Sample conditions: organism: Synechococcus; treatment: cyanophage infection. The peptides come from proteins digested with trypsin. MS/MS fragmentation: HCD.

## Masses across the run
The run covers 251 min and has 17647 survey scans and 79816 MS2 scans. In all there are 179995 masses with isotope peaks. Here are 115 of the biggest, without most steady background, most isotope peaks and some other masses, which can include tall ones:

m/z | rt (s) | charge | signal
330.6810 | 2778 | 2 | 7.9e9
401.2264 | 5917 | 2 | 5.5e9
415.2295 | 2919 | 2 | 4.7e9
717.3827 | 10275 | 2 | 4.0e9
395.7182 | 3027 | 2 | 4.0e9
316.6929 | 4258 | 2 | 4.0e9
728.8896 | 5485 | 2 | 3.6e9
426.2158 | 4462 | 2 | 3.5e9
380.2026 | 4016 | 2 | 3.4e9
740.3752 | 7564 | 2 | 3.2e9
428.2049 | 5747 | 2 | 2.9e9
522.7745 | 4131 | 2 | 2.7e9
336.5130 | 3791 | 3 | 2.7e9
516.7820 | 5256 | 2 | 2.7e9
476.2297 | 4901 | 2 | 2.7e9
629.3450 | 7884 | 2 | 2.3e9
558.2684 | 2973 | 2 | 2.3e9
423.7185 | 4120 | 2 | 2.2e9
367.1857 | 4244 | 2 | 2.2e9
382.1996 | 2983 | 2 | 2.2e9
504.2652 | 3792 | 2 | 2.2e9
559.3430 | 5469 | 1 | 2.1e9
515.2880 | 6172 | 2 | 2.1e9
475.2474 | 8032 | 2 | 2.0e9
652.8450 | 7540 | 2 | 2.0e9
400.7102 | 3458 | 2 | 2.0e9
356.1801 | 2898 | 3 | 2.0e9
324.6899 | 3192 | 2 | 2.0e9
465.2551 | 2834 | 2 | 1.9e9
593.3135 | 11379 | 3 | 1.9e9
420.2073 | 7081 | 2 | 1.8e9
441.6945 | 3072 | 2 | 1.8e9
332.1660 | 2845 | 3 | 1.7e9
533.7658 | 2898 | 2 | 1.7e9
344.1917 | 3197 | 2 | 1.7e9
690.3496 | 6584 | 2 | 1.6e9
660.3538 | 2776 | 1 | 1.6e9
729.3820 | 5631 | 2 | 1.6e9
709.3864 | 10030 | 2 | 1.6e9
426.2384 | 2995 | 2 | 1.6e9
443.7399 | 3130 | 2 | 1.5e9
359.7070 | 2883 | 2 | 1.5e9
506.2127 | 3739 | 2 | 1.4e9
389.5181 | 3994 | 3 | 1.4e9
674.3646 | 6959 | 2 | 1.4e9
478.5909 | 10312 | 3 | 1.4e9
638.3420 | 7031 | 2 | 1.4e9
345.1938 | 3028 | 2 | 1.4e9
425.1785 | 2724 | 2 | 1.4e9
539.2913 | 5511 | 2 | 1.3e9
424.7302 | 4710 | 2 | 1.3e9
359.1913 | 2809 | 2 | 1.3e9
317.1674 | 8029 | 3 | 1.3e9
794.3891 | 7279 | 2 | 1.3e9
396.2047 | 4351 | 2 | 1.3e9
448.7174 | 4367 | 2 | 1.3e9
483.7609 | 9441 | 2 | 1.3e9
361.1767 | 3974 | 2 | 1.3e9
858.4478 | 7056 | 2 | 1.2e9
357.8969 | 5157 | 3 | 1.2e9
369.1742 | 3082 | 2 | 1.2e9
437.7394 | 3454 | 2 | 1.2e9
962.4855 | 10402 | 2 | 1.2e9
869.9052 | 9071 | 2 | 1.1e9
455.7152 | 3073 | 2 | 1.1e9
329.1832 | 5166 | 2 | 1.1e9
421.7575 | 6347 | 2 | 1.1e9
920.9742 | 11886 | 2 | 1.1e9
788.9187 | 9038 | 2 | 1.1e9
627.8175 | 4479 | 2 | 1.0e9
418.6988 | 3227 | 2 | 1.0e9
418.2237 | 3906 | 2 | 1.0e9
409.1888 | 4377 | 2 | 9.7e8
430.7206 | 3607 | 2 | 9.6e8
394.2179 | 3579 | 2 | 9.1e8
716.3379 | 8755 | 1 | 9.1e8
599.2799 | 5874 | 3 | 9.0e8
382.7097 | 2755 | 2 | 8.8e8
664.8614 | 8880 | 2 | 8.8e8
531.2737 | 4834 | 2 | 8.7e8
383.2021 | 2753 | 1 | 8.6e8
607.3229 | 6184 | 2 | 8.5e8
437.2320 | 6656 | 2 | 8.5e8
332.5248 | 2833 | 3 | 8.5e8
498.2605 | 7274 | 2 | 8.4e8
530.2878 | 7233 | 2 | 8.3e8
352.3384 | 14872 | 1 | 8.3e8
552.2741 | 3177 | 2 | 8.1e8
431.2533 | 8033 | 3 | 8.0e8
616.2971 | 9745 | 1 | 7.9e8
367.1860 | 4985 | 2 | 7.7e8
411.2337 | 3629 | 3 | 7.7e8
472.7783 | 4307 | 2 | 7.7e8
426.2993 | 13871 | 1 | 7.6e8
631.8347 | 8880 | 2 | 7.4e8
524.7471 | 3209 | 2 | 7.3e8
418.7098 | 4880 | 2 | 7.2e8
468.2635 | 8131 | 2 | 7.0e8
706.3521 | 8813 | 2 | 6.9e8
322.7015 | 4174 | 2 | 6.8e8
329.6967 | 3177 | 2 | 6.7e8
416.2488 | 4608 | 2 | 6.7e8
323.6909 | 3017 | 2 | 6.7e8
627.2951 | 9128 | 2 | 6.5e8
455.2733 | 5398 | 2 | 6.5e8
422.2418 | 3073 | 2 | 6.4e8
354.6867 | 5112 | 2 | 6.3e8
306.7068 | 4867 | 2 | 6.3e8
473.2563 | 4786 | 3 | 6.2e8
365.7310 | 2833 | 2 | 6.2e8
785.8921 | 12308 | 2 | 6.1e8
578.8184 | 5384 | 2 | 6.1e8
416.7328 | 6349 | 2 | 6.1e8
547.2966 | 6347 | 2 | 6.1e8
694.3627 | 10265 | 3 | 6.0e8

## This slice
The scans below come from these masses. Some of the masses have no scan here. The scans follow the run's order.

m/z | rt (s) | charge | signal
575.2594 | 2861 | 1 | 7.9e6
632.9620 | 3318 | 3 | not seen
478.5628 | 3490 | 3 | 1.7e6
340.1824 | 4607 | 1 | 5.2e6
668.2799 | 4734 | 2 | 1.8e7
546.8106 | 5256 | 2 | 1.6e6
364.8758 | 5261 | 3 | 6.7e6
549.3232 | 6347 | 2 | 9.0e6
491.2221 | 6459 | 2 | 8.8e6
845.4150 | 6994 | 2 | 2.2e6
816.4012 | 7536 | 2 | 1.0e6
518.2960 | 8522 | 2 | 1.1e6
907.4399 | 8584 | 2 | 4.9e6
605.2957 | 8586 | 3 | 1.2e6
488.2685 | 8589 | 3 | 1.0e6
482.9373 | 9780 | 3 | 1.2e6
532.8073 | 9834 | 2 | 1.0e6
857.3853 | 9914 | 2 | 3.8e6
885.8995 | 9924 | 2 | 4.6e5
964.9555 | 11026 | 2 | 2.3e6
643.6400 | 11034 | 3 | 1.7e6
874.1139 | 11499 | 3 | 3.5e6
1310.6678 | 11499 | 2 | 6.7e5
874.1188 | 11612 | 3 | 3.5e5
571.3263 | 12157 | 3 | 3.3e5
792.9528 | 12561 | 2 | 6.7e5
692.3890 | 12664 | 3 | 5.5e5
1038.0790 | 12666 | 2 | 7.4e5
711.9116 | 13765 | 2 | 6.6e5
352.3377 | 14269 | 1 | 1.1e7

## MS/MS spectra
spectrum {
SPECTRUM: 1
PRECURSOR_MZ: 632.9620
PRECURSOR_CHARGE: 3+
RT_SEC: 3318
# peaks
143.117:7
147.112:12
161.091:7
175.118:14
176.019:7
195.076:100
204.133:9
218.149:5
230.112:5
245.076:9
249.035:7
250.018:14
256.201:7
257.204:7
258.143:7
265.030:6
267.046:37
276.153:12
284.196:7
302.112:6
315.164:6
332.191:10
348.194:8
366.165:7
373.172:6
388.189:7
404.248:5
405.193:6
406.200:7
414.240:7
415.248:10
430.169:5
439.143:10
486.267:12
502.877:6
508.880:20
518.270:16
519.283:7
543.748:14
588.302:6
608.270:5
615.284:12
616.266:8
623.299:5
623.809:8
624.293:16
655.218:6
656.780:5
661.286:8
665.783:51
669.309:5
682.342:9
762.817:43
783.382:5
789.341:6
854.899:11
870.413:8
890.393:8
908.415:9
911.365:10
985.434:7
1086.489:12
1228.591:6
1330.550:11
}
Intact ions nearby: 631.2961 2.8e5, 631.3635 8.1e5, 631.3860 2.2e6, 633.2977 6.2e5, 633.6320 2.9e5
First choice: TSTQNHPLQTQDDQQR
Confidence: 0.90
Next best: n/a
What each peak is:
  161.091 a2
  175.118 y1
  661.286 y5
  789.341 y6
  854.899 y14(2+)
  890.393 y7
  1228.591 y10

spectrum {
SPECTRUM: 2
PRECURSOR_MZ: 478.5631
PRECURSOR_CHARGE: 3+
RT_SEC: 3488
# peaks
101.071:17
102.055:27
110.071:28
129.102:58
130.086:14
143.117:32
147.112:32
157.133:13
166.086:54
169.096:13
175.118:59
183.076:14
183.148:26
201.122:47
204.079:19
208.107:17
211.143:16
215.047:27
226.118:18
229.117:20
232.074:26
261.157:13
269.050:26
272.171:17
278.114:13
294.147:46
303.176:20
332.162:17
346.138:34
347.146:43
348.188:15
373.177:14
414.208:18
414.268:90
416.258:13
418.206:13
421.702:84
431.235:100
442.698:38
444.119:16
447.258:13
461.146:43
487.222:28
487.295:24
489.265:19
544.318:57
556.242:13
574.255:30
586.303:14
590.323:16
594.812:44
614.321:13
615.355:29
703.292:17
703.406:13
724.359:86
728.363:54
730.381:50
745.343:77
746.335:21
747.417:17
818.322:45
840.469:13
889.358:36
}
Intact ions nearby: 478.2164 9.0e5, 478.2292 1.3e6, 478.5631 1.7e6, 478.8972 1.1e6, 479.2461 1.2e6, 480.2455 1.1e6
First choice: GRGTDSEDAIQQR as its M+1 isotope
Confidence: 0.99
Next best: n/a
What each peak is:
  101.071 immonium Q
  102.055 immonium E
  175.118 y1
  303.176 y2
  414.208 y3-NH3
  421.702 y7-NH3(2+)
  431.235 y3
  487.222 b5
  544.318 y4
  556.242 b6-H2O
  574.255 b6
  615.355 y5
  703.292 b7
  730.381 y6
  818.322 b8
  889.358 b9

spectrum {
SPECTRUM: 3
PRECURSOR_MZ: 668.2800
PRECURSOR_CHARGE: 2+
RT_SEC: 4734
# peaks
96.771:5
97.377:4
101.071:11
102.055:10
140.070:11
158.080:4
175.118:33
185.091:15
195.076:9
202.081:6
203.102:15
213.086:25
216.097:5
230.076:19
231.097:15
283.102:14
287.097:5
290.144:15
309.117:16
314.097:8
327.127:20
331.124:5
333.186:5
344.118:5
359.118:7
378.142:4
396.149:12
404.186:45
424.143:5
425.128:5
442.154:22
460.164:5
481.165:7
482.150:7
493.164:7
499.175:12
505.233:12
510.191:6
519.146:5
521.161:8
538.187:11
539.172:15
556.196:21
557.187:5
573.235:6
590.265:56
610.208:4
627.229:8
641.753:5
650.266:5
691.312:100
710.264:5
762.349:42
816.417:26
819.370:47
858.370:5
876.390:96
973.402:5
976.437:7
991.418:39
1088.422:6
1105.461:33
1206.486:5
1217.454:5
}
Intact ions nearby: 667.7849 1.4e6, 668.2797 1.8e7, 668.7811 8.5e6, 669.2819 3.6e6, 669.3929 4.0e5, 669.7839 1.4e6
First choice: ETNDGGATWNDR
Confidence: 0.99
Next best: n/a
What each peak is:
  102.055 a1
  175.118 y1
  202.081 int. ND-CO
  203.102 a2
  213.086 b2-H2O
  216.097 int. TN
  230.076 int. ND
  231.097 b2
  287.097 int. NDG
  290.144 y2
  327.127 b3-H2O
  331.124 int. TND
  344.118 int. NDGG
  404.186 y3
  442.154 b4-H2O
  460.164 b4
  499.175 b5-H2O
  556.196 b6-H2O
  573.235 y4-NH3
  590.265 y4
  627.229 b7-H2O
  691.312 y5
  762.349 y6
  819.370 y7
  876.390 y8
  973.402 y9-H2O
  991.418 y9
  1105.461 y10

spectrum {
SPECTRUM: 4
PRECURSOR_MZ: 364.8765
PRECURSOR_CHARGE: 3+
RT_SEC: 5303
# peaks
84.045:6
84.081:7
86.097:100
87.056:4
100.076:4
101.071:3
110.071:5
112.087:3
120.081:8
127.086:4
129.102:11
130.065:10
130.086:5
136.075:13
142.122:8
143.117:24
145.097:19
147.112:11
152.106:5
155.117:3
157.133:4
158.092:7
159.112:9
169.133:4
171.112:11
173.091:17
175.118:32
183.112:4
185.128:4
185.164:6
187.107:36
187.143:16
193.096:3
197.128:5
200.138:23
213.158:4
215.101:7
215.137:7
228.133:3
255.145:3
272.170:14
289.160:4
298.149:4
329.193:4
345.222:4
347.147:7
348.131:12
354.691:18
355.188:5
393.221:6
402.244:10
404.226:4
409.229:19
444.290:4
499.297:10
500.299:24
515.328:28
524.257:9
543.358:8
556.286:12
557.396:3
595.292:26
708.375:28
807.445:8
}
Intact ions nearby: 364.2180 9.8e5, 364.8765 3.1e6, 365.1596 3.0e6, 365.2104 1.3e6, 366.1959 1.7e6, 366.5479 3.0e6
First choice: LTAVLADHPR
Confidence: 0.99
Next best: n/a
What each peak is:
  86.097 immonium L/I
  110.071 immonium H
  112.087 immonium R-NH3
  143.117 int. AV-CO
  145.097 int. TA-CO
  157.133 int. LA-CO
  158.092 y1-NH3
  171.112 int. AV
  173.091 int. TA
  175.118 y1
  185.128 int. LA
  185.164 int. VL-CO
  187.143 a2
  197.128 b2-H2O
  213.158 int. VL
  215.137 b2
  255.145 y2-NH3
  272.170 y2
  298.149 y5(2+)
  354.691 y6(2+)
  404.226 y7(2+)
  409.229 y3
  524.257 y4
  595.292 y5
  708.375 y6
  807.445 y7

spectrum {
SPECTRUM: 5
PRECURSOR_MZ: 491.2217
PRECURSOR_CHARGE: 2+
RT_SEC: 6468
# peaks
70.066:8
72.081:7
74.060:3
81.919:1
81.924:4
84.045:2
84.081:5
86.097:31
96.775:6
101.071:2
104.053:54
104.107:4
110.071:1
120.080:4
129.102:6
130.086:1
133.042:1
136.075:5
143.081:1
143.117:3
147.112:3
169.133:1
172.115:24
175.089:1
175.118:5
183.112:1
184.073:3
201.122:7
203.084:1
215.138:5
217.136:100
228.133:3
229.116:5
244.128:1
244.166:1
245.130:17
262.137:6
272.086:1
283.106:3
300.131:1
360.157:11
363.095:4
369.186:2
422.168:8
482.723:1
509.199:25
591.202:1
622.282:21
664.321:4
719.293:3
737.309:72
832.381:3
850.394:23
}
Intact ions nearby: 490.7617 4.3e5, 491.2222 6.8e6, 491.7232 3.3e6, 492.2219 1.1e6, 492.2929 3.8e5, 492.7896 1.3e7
First choice: MLDLSC(+57.02)DK
Confidence: 0.99
Next best: n/a
What each peak is:
  84.081 immonium K-NH3
  86.097 immonium L/I
  104.053 immonium M
  129.102 y1-H2O
  130.086 y1-NH3
  133.042 immonium C(cam)
  147.112 y1
  183.112 int. LS-H2O
  201.122 int. LS
  217.136 a2
  229.116 int. LD
  244.128 y2-H2O
  245.130 b2
  262.137 y2
  360.157 b3
  363.095 int. SC(+57.02)D
  422.168 y3
  509.199 y4
  622.282 y5
  719.293 y6-H2O
  737.309 y6
  832.381 y7-H2O
  850.394 y7

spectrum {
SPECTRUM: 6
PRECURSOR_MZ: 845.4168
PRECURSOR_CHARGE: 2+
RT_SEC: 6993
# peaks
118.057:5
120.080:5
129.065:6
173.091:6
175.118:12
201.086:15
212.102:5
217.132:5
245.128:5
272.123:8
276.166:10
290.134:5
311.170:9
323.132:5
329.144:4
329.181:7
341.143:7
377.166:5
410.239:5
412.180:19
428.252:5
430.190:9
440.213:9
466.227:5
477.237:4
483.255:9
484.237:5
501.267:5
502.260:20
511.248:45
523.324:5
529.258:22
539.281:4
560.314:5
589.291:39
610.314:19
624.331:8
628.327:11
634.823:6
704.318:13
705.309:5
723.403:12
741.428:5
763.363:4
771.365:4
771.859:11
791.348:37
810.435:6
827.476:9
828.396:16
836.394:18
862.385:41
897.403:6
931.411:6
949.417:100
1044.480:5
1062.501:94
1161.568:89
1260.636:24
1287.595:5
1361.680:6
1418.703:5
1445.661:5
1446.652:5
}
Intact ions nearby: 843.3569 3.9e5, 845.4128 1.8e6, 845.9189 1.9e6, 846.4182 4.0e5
First choice: AEAGTVVLSASDSPETR
Confidence: 0.99
Next best: n/a
What each peak is:
  129.065 int. AG
  173.091 a2
  175.118 y1
  201.086 b2
  272.123 b3
  276.166 y2
  329.144 b4
  329.181 int. AGTV
  412.180 b5-H2O
  430.190 b5
  501.267 a6
  502.260 y4
  511.248 b6-H2O
  529.258 b6
  589.291 y5
  610.314 b7-H2O
  628.327 b7
  704.318 y6
  723.403 b8-H2O
  791.348 y7
  810.435 b9-H2O
  862.385 y8
  931.411 y9-H2O
  949.417 y9
  1062.501 y10
  1161.568 y11
  1260.636 y12
  1361.680 y13
  1418.703 y14

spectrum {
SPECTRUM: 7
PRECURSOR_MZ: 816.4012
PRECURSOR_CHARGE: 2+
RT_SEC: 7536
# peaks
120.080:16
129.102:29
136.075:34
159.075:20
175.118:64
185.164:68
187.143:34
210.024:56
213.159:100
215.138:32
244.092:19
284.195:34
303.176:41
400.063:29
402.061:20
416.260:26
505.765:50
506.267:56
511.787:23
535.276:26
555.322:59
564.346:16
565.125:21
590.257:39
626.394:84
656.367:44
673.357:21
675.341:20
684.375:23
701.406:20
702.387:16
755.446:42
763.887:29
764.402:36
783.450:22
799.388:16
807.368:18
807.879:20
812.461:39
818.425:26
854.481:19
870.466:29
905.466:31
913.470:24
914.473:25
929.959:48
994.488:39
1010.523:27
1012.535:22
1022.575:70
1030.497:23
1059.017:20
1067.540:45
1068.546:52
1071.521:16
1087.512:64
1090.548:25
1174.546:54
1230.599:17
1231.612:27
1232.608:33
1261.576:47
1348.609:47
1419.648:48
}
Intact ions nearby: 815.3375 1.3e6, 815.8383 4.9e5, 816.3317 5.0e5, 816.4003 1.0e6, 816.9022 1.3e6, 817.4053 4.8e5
First choice: VLASSSGC(+57.02)DEPLLQR
Confidence: 0.99
Next best: n/a
What each peak is:
  175.118 y1
  185.164 a2
  213.159 b2
  284.195 b3
  303.176 y2
  416.260 y3
  626.394 y5
  870.466 y7
  1030.497 y8
  1087.512 y9
  1174.546 y10
  1261.576 y11
  1348.609 y12
  1419.648 y13

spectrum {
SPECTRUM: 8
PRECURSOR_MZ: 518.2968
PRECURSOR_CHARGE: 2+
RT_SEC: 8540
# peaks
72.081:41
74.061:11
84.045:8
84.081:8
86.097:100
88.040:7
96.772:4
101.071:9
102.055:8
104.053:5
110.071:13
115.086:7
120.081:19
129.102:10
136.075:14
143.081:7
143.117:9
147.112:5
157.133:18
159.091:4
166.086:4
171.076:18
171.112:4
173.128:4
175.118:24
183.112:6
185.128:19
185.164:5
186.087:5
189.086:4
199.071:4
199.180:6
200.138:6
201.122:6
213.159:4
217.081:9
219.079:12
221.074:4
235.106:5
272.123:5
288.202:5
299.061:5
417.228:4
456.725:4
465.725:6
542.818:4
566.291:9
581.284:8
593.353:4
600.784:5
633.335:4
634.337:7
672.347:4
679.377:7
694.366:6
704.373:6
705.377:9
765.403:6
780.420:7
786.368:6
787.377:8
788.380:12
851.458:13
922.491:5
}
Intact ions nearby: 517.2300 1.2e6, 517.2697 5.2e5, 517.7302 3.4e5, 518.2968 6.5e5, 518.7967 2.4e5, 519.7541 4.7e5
First choice: LAATLYLDR
Confidence: 0.99
Next best: n/a
What each peak is:
  74.061 immonium T
  86.097 immonium L/I
  88.040 immonium D
  136.075 immonium Y
  157.133 a2
  175.118 y1
  185.128 b2
  417.228 y7-H2O(2+)
  566.291 y4
  679.377 y5
  780.420 y6
  851.458 y7
  922.491 y8

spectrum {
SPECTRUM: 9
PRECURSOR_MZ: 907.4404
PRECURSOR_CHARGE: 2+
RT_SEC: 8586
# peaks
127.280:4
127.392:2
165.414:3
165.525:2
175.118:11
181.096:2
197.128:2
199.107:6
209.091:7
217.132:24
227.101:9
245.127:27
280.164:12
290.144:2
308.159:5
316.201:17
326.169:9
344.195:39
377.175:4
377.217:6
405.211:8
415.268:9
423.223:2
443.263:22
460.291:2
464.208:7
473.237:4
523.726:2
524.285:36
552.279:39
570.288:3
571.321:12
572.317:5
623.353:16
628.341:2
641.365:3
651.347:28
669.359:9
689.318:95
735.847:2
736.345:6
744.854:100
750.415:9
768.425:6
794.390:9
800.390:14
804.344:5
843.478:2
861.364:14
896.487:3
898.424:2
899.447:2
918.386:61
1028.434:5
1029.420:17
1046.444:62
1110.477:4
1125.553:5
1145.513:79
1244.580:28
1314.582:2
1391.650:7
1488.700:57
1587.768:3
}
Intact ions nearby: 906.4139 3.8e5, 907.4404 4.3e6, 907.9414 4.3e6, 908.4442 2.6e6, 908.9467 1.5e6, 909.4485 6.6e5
First choice: EPVPFVVQGGDPQSSDR
Confidence: 0.99
Next best: n/a
What each peak is:
  175.118 y1
  197.128 int. PV
  199.107 a2
  209.091 b2-H2O
  217.132 int. PF-CO
  227.101 b2
  245.127 int. PF
  290.144 y2
  308.159 b3-H2O
  326.169 b3
  344.195 int. VPF
  377.175 y3
  405.211 b4-H2O
  423.223 b4
  443.263 int. VPFV
  464.208 y4
  523.726 y10(2+)
  552.279 b5-H2O
  570.288 b5
  571.321 int. PFVVQ
  628.341 int. PFVVQG
  641.365 a6
  651.347 b6-H2O
  669.359 b6
  689.318 y6
  735.847 y14-H2O(2+)
  736.345 y14-NH3(2+)
  744.854 y14(2+)
  750.415 b7-H2O
  768.425 b7
  794.390 y15(2+)
  804.344 y7
  861.364 y8
  896.487 b8
  898.424 p-H2O(2+)
  918.386 y9
  1028.434 y10-H2O
  1029.420 y10-NH3
  1046.444 y10
  1125.553 b11
  1145.513 y11
  1244.580 y12
  1391.650 y13
  1488.700 y14
  1587.768 y15

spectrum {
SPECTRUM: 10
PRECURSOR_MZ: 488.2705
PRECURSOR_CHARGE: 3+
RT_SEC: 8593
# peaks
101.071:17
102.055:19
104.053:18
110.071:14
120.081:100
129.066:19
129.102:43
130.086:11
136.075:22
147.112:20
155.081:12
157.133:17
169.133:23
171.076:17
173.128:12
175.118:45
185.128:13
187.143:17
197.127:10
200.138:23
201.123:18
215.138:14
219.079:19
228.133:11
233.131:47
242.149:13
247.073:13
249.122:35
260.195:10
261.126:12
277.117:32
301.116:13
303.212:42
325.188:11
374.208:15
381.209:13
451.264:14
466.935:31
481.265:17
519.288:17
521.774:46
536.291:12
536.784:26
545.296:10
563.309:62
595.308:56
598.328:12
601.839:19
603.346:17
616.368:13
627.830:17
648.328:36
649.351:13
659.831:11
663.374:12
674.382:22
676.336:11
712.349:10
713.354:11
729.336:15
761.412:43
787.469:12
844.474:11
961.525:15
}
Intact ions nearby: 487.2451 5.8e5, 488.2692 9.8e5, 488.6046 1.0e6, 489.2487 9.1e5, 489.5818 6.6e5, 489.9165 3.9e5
First choice: M(+15.99)LLQTVLETDKR
Confidence: 0.99
Next best: n/a
What each peak is:
  101.071 immonium Q
  102.055 immonium E
  104.053 immonium M
  175.118 y1
  197.127 b2-CH4SO
  233.131 a2
  261.126 b2
  303.212 y2
  374.208 b3
  381.209 y6(2+)
  466.935 p-CH4SO(3+)
  481.265 y8(2+)
  519.288 y4
  536.291 y9-H2O(2+)
  536.784 y9-NH3(2+)
  545.296 y9(2+)
  601.839 y10(2+)
  648.328 y5
  761.412 y6
  961.525 y8

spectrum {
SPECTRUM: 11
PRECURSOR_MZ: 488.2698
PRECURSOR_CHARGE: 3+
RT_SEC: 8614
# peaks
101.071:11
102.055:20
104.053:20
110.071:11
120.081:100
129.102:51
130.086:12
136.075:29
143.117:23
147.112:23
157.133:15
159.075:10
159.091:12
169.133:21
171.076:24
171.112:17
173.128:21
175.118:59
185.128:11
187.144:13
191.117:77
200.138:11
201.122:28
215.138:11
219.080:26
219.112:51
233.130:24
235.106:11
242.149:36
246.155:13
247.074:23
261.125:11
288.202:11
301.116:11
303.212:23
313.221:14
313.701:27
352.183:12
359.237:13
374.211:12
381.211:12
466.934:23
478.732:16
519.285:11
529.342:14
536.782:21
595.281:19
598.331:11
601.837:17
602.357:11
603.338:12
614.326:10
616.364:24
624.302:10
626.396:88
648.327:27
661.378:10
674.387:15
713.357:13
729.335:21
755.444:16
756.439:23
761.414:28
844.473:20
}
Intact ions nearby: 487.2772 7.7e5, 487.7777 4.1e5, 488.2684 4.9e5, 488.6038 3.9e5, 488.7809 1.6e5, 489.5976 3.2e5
The same precursor as scan 10 and at about the same time. Recurring here: that scan's b3, y1, y2, y4, y5, y6, y6(2+) and y10(2+).
First choice: M(+15.99)LLQTVLETDKR
Confidence: 0.99
Next best: n/a
What each peak is:
  101.071 immonium Q
  102.055 immonium E
  104.053 immonium M
  175.118 y1
  233.130 a2
  261.125 b2
  303.212 y2
  374.211 b3
  381.211 y6(2+)
  466.934 p-CH4SO(3+)
  519.285 y4
  536.782 y9-NH3(2+)
  601.837 y10(2+)
  648.327 y5
  761.414 y6

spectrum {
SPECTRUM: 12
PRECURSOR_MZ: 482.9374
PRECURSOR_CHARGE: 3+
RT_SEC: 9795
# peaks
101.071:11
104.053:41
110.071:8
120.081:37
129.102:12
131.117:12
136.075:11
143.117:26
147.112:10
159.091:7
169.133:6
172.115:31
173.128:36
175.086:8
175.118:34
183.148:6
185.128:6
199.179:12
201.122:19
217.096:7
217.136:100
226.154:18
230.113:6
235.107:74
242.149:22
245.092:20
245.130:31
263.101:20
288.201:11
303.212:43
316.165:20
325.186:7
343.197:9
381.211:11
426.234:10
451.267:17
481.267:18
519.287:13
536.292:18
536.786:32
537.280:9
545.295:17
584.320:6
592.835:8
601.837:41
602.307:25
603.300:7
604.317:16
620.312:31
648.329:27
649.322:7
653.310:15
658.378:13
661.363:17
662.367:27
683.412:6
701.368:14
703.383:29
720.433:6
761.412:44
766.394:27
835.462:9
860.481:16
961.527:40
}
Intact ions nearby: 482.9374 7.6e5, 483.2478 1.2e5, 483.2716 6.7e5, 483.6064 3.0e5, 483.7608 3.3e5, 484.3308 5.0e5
Compared with scan 11, this peptide measures about 16.00 Da lighter. Shared peaks include that scan's y1, y2, y4, y5, y6, y6(2+) and y10(2+). Moved by the same mass: scan 11's b2 to 245.130.
First choice: MLLQTVLETDKR
Confidence: 0.99
Next best: n/a
What each peak is:
  101.071 immonium Q
  104.053 immonium M
  173.128 int. TV-CO
  175.118 y1
  201.122 int. TV
  217.136 a2
  230.113 int. QT
  242.149 int. LQ
  245.130 b2
  303.212 y2
  325.186 int. LQT-H2O
  343.197 int. LQT
  381.211 y6(2+)
  481.267 y8(2+)
  519.287 y4
  536.292 y9-H2O(2+)
  536.786 y9-NH3(2+)
  545.295 y9(2+)
  592.835 y10-H2O(2+)
  601.837 y10(2+)
  648.329 y5
  658.378 y11(2+)
  761.412 y6
  860.481 y7
  961.527 y8

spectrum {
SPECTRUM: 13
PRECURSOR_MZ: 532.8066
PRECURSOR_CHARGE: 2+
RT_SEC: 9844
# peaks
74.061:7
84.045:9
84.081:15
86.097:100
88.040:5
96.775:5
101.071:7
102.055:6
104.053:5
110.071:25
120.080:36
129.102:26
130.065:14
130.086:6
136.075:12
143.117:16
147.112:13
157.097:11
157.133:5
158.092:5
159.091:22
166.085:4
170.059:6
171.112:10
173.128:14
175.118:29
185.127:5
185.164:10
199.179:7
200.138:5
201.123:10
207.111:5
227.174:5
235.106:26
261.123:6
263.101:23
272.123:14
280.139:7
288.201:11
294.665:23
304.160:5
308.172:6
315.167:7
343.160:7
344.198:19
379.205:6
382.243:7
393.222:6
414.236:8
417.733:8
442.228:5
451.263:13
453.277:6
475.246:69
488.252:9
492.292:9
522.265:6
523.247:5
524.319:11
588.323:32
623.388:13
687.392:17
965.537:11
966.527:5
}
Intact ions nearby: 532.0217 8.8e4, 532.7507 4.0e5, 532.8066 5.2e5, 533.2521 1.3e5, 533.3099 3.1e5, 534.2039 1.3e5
First choice: VGDGLVAAHII
Confidence: 0.95
Next best: n/a
What each peak is:
  86.097 immonium L/I
  88.040 immonium D
  110.071 immonium H
  129.102 a2
  157.097 b2
  227.174 y2-H2O
  272.123 b3
  280.139 int. AAH
  343.160 int. GDGL
  379.205 int. VAAH
  382.243 y3
  393.222 int. AAHI
  414.236 a5
  442.228 b5
  453.277 y4
  524.319 y5
  623.388 y6
  965.537 y10

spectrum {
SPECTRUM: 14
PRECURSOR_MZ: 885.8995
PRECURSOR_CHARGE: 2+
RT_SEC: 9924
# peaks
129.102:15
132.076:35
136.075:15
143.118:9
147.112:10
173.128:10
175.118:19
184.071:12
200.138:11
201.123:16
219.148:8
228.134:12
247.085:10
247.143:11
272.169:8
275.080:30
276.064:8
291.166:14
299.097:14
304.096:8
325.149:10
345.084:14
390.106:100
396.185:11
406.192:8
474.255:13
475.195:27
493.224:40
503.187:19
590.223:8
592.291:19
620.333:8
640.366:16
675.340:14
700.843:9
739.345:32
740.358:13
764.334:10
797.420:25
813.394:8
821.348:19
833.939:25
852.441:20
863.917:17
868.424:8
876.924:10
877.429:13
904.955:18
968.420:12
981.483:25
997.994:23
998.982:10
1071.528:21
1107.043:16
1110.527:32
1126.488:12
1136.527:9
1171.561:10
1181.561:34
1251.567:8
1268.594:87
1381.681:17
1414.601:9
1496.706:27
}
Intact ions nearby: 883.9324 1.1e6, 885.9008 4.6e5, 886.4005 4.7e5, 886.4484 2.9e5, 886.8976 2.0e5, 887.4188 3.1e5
First choice: (+57.02)-GC(+57.02)DISAEEIFVSDGSK
Confidence: 0.85
Next best: n/a
What each peak is:
  129.102 y1-H2O
  147.112 y1
  173.128 int. IS-CO
  201.123 int. IS
  219.148 int. FV-CO
  247.085 a2
  247.143 int. FV
  275.080 b2
  276.064 int. C(+57.02)D
  291.166 y3
  390.106 b3
  406.192 y4
  475.195 a4
  493.224 y5
  503.187 b4
  590.223 b5
  592.291 y6
  852.441 y8
  981.483 y9
  1110.527 y10
  1181.561 y11
  1251.567 y12-NH3
  1268.594 y12
  1381.681 y13
  1496.706 y14

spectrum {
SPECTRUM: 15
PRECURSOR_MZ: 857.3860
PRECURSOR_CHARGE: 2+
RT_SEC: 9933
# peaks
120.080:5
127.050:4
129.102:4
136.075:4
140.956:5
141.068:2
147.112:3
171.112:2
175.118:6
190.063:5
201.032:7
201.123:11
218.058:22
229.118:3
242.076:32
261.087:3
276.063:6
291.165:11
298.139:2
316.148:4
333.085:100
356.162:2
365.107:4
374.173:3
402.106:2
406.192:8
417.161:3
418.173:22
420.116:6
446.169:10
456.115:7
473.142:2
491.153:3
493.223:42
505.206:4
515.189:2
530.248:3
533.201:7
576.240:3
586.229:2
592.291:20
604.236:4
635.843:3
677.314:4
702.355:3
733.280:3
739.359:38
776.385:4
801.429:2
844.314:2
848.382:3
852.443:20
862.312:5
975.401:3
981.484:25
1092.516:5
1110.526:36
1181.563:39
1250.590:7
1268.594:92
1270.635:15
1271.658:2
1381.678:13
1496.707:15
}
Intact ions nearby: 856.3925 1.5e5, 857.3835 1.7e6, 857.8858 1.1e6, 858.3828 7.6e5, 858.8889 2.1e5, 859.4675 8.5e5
Compared with scan 14, this peptide measures about 57.03 Da lighter. Shared peaks include scan 14's y6, y8, y9, y10, y11, y12, y13 and y14. Shifted by that mass: that scan's b2 to 218.058, b3 to 333.085, b4 to 446.169, b5 to 533.201.
First choice: GC(+57.02)DISAEEIFVSDGSK
Confidence: 0.99
Next best: n/a
What each peak is:
  120.080 immonium F
  129.102 y1-H2O
  147.112 y1
  190.063 a2
  201.123 int. IS
  218.058 b2
  229.118 int. DI
  276.063 int. C(+57.02)D
  291.165 y3
  298.139 int. DIS-H2O
  316.148 int. DIS
  333.085 b3
  406.192 y4
  417.161 int. SAEE
  418.173 a4
  446.169 b4
  493.223 y5
  505.206 a5
  515.189 b5-H2O
  533.201 b5
  576.240 a6
  586.229 b6-H2O
  592.291 y6
  604.236 b6
  733.280 b7
  739.359 y7
  844.314 b8-H2O
  848.382 p-H2O(2+)
  852.443 y8
  975.401 b9
  981.484 y9
  1092.516 y10-H2O
  1110.526 y10
  1181.563 y11
  1250.590 y12-H2O
  1268.594 y12
  1381.678 y13
  1496.707 y14

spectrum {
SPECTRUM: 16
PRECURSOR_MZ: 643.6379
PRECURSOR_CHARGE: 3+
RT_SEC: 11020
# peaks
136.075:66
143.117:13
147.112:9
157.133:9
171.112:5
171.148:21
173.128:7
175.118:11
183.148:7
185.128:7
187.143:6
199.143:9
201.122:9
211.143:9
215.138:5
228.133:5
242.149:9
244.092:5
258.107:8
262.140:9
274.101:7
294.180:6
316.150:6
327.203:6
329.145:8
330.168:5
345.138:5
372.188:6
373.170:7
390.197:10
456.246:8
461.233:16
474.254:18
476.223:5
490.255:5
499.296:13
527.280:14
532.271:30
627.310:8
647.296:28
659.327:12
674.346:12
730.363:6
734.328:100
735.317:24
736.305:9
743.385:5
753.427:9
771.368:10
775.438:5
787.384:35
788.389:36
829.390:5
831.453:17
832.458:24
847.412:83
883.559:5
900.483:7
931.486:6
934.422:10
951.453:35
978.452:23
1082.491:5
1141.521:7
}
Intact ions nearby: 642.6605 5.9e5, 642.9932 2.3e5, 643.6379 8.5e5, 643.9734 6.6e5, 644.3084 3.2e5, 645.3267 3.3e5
First choice: VVQEAFNYMLSDAAQDK
Confidence: 0.99
Next best: n/a
What each peak is:
  136.075 immonium Y
  147.112 y1
  171.148 a2
  173.128 int. LS-CO
  199.143 b2
  201.122 int. LS
  228.133 int. VQ
  244.092 int. QD
  258.107 int. QE
  262.140 y2
  274.101 int. SDA
  316.150 int. LSD
  327.203 b3
  329.145 int. QEA
  345.138 int. SDAA
  372.188 y3-H2O
  373.170 y3-NH3
  390.197 y3
  456.246 b4
  461.233 y4
  527.280 b5
  532.271 y5
  647.296 y6
  674.346 b6
  734.328 y7
  771.368 b7-NH3
  788.389 b7
  847.412 y8
  934.422 b8-NH3
  951.453 b8
  978.452 y9
  1082.491 b9
  1141.521 y10

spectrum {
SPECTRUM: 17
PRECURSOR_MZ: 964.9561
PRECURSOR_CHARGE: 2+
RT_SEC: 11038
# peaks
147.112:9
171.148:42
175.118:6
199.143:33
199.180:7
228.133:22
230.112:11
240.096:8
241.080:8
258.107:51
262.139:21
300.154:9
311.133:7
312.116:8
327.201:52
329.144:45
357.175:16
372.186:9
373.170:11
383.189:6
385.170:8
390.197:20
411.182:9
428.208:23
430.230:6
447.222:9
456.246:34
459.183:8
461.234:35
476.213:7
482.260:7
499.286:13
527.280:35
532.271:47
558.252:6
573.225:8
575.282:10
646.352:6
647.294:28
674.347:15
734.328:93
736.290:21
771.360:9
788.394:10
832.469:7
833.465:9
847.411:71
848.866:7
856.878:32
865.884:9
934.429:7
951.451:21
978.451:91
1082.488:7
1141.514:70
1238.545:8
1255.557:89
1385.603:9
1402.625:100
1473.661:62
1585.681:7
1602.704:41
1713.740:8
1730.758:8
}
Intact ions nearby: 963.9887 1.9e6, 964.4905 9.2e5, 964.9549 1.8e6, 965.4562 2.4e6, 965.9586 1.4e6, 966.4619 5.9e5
The same neutral mass as scan 16, in a different charge state and at about the same time. The peaks in common include that scan's y3, y4, y5, y6, y7, y8, y9 and y10.
First choice: VVQEAFNYMLSDAAQDK
Confidence: 0.99
Next best: n/a
What each peak is:
  147.112 y1
  171.148 a2
  199.143 b2
  228.133 int. VQ
  230.112 int. QE-CO
  240.096 int. QE-H2O
  258.107 int. QE
  262.139 y2
  311.133 int. QEA-H2O
  327.201 b3
  329.144 int. QEA
  357.175 int. VQE
  372.186 y3-H2O
  373.170 y3-NH3
  390.197 y3
  456.246 b4
  461.234 y4
  476.213 int. QEAF
  499.286 a5
  527.280 b5
  532.271 y5
  646.352 a6
  647.294 y6
  674.347 b6
  734.328 y7
  771.360 b7-NH3
  788.394 b7
  847.411 y8
  856.878 y15-H2O(2+)
  865.884 y15(2+)
  934.429 b8-NH3
  951.451 b8
  978.451 y9
  1082.488 b9
  1141.514 y10
  1255.557 y11
  1385.603 y12-NH3
  1402.625 y12
  1473.661 y13
  1585.681 y14-NH3
  1602.704 y14
  1713.740 y15-NH3
  1730.758 y15

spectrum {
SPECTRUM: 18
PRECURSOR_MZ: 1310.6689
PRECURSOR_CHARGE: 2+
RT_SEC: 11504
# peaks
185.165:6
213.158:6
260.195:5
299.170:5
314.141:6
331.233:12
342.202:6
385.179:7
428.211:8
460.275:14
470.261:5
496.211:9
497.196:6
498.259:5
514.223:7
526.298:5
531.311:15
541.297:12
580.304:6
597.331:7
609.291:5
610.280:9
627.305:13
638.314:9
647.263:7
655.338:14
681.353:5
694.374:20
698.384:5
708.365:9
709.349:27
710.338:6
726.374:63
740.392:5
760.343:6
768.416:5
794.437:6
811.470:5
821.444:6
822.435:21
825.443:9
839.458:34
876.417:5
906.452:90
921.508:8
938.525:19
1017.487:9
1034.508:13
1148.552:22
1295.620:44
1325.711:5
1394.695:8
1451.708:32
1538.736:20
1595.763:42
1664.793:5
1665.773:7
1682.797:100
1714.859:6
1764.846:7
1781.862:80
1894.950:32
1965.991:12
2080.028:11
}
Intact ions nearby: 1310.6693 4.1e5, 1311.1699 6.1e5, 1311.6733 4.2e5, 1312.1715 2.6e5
First choice: VIEAGANAIVSGSGVFNQPDYAEAIK
Confidence: 0.99
Next best: n/a
What each peak is:
  185.165 a2
  213.158 b2
  260.195 y2
  299.170 int. NAI
  331.233 y3
  342.202 b3
  460.275 y4
  470.261 b5
  531.311 y5
  541.297 b6
  638.314 b7-NH3
  647.263 int. PDYAEA
  655.338 b7
  694.374 y6
  698.384 a8
  708.365 b8-H2O
  709.349 b8-NH3
  726.374 b8
  821.444 b9-H2O
  822.435 b9-NH3
  839.458 b9
  906.452 y8
  921.508 b10-NH3
  938.525 b10
  1017.487 y9-NH3
  1034.508 y9
  1148.552 y10
  1295.620 y11
  1325.711 b15
  1394.695 y12
  1451.708 y13
  1538.736 y14
  1595.763 y15
  1664.793 y16-H2O
  1665.773 y16-NH3
  1682.797 y16
  1714.859 b18
  1764.846 y17-NH3
  1781.862 y17
  1894.950 y18
  1965.991 y19
  2080.028 y20

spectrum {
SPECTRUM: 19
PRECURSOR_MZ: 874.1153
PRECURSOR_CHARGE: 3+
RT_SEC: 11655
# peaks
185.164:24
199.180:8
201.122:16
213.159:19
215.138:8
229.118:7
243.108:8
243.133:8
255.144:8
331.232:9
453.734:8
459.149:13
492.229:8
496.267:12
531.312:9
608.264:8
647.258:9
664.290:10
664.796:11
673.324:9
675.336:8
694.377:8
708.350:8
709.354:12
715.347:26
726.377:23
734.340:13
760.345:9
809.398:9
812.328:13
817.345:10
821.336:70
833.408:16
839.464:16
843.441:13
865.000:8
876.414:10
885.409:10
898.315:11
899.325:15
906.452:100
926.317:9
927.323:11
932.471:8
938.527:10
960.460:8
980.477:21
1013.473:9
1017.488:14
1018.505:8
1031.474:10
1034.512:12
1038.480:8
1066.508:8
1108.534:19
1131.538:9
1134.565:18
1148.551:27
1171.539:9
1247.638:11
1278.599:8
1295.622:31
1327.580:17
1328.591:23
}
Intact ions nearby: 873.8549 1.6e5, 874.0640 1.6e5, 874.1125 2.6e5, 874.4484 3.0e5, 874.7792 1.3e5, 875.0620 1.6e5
The same neutral mass as scan 18, at another charge, but 3 min later. Shared peaks include scan 18's b10, y3, y5, y6, y8, y9, y10 and y11.
First choice: VIEAGANAIVSGSGVFNQPDYAEAIK
Confidence: 0.90
Next best: n/a
What each peak is:
  185.164 a2
  213.159 b2
  243.108 int. GAN
  331.232 y3
  453.734 y8(2+)
  531.312 y5
  694.377 y6
  709.354 b8-NH3
  726.377 b8
  809.398 y7
  839.464 b9
  906.452 y8
  938.527 b10
  1017.488 y9-NH3
  1034.512 y9
  1131.538 y10-NH3
  1148.551 y10
  1278.599 y11-NH3
  1295.622 y11

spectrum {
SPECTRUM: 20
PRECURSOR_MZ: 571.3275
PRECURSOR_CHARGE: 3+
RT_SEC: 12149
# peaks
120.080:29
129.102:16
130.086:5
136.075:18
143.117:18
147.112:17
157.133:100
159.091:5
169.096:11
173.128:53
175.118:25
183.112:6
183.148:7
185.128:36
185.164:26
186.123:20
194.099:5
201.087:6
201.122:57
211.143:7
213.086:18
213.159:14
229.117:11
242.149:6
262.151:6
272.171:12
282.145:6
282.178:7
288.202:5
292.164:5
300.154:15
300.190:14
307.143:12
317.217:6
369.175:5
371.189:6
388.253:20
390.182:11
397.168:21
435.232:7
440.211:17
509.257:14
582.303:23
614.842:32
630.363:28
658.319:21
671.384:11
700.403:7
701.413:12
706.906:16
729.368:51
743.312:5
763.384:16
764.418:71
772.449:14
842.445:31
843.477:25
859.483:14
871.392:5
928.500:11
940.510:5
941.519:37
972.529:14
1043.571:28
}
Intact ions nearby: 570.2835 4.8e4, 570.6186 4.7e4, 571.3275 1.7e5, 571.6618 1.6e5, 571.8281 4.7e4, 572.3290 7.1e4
First choice: ALDAIK(+57.02)AEAAEAIAGLK
Confidence: 0.90
Next best: n/a
What each peak is:
  129.102 y1-H2O
  130.086 y1-NH3
  147.112 y1
  157.133 a2
  185.128 b2
  242.149 int. IAG
  282.145 b3-H2O
  300.154 b3
  300.190 y3-NH3
  317.217 y3
  371.189 b4
  388.253 y4
  435.232 b8(2+)
  614.842 y12(2+)
  671.384 y13(2+)
  701.413 y7
  706.906 y14(2+)
  764.418 y15(2+)
  772.449 y8
  843.477 y9
  940.510 b9
  972.529 y10
  1043.571 y11

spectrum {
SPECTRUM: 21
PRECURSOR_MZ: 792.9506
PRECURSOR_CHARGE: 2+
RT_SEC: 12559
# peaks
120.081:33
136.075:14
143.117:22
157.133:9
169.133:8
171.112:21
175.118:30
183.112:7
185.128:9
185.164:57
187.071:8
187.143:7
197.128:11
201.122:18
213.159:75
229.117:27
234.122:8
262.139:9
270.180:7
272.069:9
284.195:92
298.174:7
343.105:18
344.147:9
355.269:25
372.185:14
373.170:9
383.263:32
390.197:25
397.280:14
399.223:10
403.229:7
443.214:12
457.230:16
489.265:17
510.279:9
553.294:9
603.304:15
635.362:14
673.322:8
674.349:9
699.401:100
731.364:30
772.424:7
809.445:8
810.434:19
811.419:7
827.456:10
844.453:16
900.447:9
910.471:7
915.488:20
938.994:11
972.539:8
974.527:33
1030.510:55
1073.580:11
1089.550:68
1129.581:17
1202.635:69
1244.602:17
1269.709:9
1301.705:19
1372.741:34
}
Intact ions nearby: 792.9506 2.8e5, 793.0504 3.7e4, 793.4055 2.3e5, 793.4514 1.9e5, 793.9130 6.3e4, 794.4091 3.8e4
First choice: LVAVLDFQPLVQDK
Confidence: 0.99
Next best: n/a
What each peak is:
  120.081 immonium F
  143.117 int. VA-CO
  171.112 int. VA
  185.164 a2
  213.159 b2
  262.139 y2
  270.180 int. VAV
  284.195 b3
  355.269 a4
  372.185 y3-H2O
  373.170 y3-NH3
  383.263 b4
  390.197 y3
  399.223 int. AVLD
  489.265 y4
  553.294 int. PLVQD
  699.401 y6
  809.445 y7-H2O
  810.434 y7-NH3
  827.456 y7
  974.527 y8
  1089.550 y9
  1202.635 y10
  1301.705 y11
  1372.741 y12
Further peaks fit a co-eluting peptide: LDLDVDAIQAELDR/2 at m/z 793.40, with y1 175.118, b2 229.117, y3 403.229, b4 457.230, y5 603.304, y6 731.364, y7 844.453, y8 915.488, y9 1030.510, y10 1129.581, y11 1244.602

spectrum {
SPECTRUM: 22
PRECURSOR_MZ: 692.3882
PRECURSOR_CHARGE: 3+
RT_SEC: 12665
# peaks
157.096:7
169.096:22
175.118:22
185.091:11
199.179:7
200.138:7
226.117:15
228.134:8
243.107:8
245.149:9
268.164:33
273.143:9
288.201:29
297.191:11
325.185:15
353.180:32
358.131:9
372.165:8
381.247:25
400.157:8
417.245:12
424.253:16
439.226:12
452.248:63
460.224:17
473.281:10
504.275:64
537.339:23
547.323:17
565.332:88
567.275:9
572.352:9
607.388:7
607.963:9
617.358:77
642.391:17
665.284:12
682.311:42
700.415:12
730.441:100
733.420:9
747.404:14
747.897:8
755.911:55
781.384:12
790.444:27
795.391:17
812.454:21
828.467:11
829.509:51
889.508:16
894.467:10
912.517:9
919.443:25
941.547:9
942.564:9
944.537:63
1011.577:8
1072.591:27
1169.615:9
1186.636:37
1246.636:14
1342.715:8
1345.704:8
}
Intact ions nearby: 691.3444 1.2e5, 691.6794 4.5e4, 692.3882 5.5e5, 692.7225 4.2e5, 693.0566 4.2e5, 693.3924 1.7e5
First choice: PSPAVLPAGVNQDVLLSELR
Confidence: 0.99
Next best: n/a
What each peak is:
  157.096 a2
  169.096 int. PA
  175.118 y1
  185.091 b2
  226.117 int. PAG
  228.134 int. AGV
  243.107 int. NQ
  268.164 int. PAV
  288.201 y2
  325.185 a4
  353.180 b4
  358.131 int. NQD
  381.247 int. PAVL
  417.245 y3
  424.253 a5
  439.226 int. PAGVN
  452.248 b5
  504.275 y4
  537.339 a6
  547.323 b6-H2O
  565.332 b6
  617.358 y5
  730.441 y6
  733.420 b8
  747.404 y14-NH3(2+)
  755.911 y14(2+)
  790.444 b9
  812.454 y15(2+)
  829.509 y7
  889.508 b10
  944.537 y8
  1072.591 y9
  1169.615 y10-NH3
  1186.636 y10
  1246.636 b13
  1342.715 y12
  1345.704 b14

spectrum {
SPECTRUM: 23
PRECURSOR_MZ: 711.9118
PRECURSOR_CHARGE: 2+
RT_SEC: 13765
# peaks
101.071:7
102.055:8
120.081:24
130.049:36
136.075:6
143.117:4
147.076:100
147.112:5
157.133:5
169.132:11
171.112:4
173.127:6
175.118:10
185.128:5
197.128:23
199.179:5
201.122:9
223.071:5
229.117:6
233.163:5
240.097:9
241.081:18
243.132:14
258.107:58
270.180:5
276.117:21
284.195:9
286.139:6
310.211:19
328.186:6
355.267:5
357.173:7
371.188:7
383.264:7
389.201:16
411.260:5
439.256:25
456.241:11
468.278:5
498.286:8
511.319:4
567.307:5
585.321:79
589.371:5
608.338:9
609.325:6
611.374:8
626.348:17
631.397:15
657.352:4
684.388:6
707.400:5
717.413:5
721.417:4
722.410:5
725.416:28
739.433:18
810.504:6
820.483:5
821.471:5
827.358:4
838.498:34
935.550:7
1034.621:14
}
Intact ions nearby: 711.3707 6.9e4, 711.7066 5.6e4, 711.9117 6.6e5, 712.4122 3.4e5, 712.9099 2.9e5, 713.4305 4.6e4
First choice: IGLVQDLVPVLEQ
Confidence: 0.99
Next best: n/a
What each peak is:
  101.071 immonium Q
  102.055 immonium E
  130.049 y1-NH3
  143.117 a2
  147.076 y1
  169.132 int. VP-CO
  171.112 b2
  197.128 int. VP
  201.122 int. DL-CO
  229.117 int. DL
  243.132 int. LE
  258.107 y2-H2O
  270.180 int. GLV
  276.117 y2
  284.195 b3
  310.211 int. LVP
  328.186 int. DLV
  355.267 a4
  357.173 int. QDL
  371.188 y3-H2O
  383.264 b4
  389.201 y3
  439.256 int. PVLE
  456.241 int. LVQD
  511.319 b5
  567.307 y5-H2O
  585.321 y5
  608.338 b6-H2O
  609.325 b6-NH3
  626.348 b6
  684.388 y6
  721.417 b7-H2O
  722.410 b7-NH3
  739.433 b7
  810.504 a8
  820.483 b8-H2O
  821.471 b8-NH3
  838.498 b8
  935.550 b9
  1034.621 b10

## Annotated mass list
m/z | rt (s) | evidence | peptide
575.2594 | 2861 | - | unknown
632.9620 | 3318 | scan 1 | TSTQNHPLQTQDDQQR
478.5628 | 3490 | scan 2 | GRGTDSEDAIQQR as its M+1 isotope
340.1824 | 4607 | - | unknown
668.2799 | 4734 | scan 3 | ETNDGGATWNDR
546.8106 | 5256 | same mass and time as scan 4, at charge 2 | LTAVLADHPR
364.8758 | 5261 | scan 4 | LTAVLADHPR
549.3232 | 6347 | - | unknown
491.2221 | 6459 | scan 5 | MLDLSC(+57.02)DK
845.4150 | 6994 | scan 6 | AEAGTVVLSASDSPETR
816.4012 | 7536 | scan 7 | VLASSSGC(+57.02)DEPLLQR
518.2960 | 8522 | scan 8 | LAATLYLDR
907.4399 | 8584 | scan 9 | EPVPFVVQGGDPQSSDR
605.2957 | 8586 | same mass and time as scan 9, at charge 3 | EPVPFVVQGGDPQSSDR
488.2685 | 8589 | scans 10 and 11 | M(+15.99)LLQTVLETDKR
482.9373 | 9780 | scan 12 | MLLQTVLETDKR
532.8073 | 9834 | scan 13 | VGDGLVAAHII
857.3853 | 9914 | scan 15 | GC(+57.02)DISAEEIFVSDGSK
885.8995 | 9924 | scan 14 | (+57.02)-GC(+57.02)DISAEEIFVSDGSK
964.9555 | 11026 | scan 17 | VVQEAFNYMLSDAAQDK
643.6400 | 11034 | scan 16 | VVQEAFNYMLSDAAQDK
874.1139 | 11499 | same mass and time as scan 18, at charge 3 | VIEAGANAIVSGSGVFNQPDYAEAIK
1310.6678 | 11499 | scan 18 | VIEAGANAIVSGSGVFNQPDYAEAIK
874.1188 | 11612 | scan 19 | VIEAGANAIVSGSGVFNQPDYAEAIK
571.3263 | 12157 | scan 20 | ALDAIK(+57.02)AEAAEAIAGLK
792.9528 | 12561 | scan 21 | LVAVLDFQPLVQDK
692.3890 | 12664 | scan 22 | PSPAVLPAGVNQDVLLSELR
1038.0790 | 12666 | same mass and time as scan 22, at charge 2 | PSPAVLPAGVNQDVLLSELR
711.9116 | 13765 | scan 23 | IGLVQDLVPVLEQ
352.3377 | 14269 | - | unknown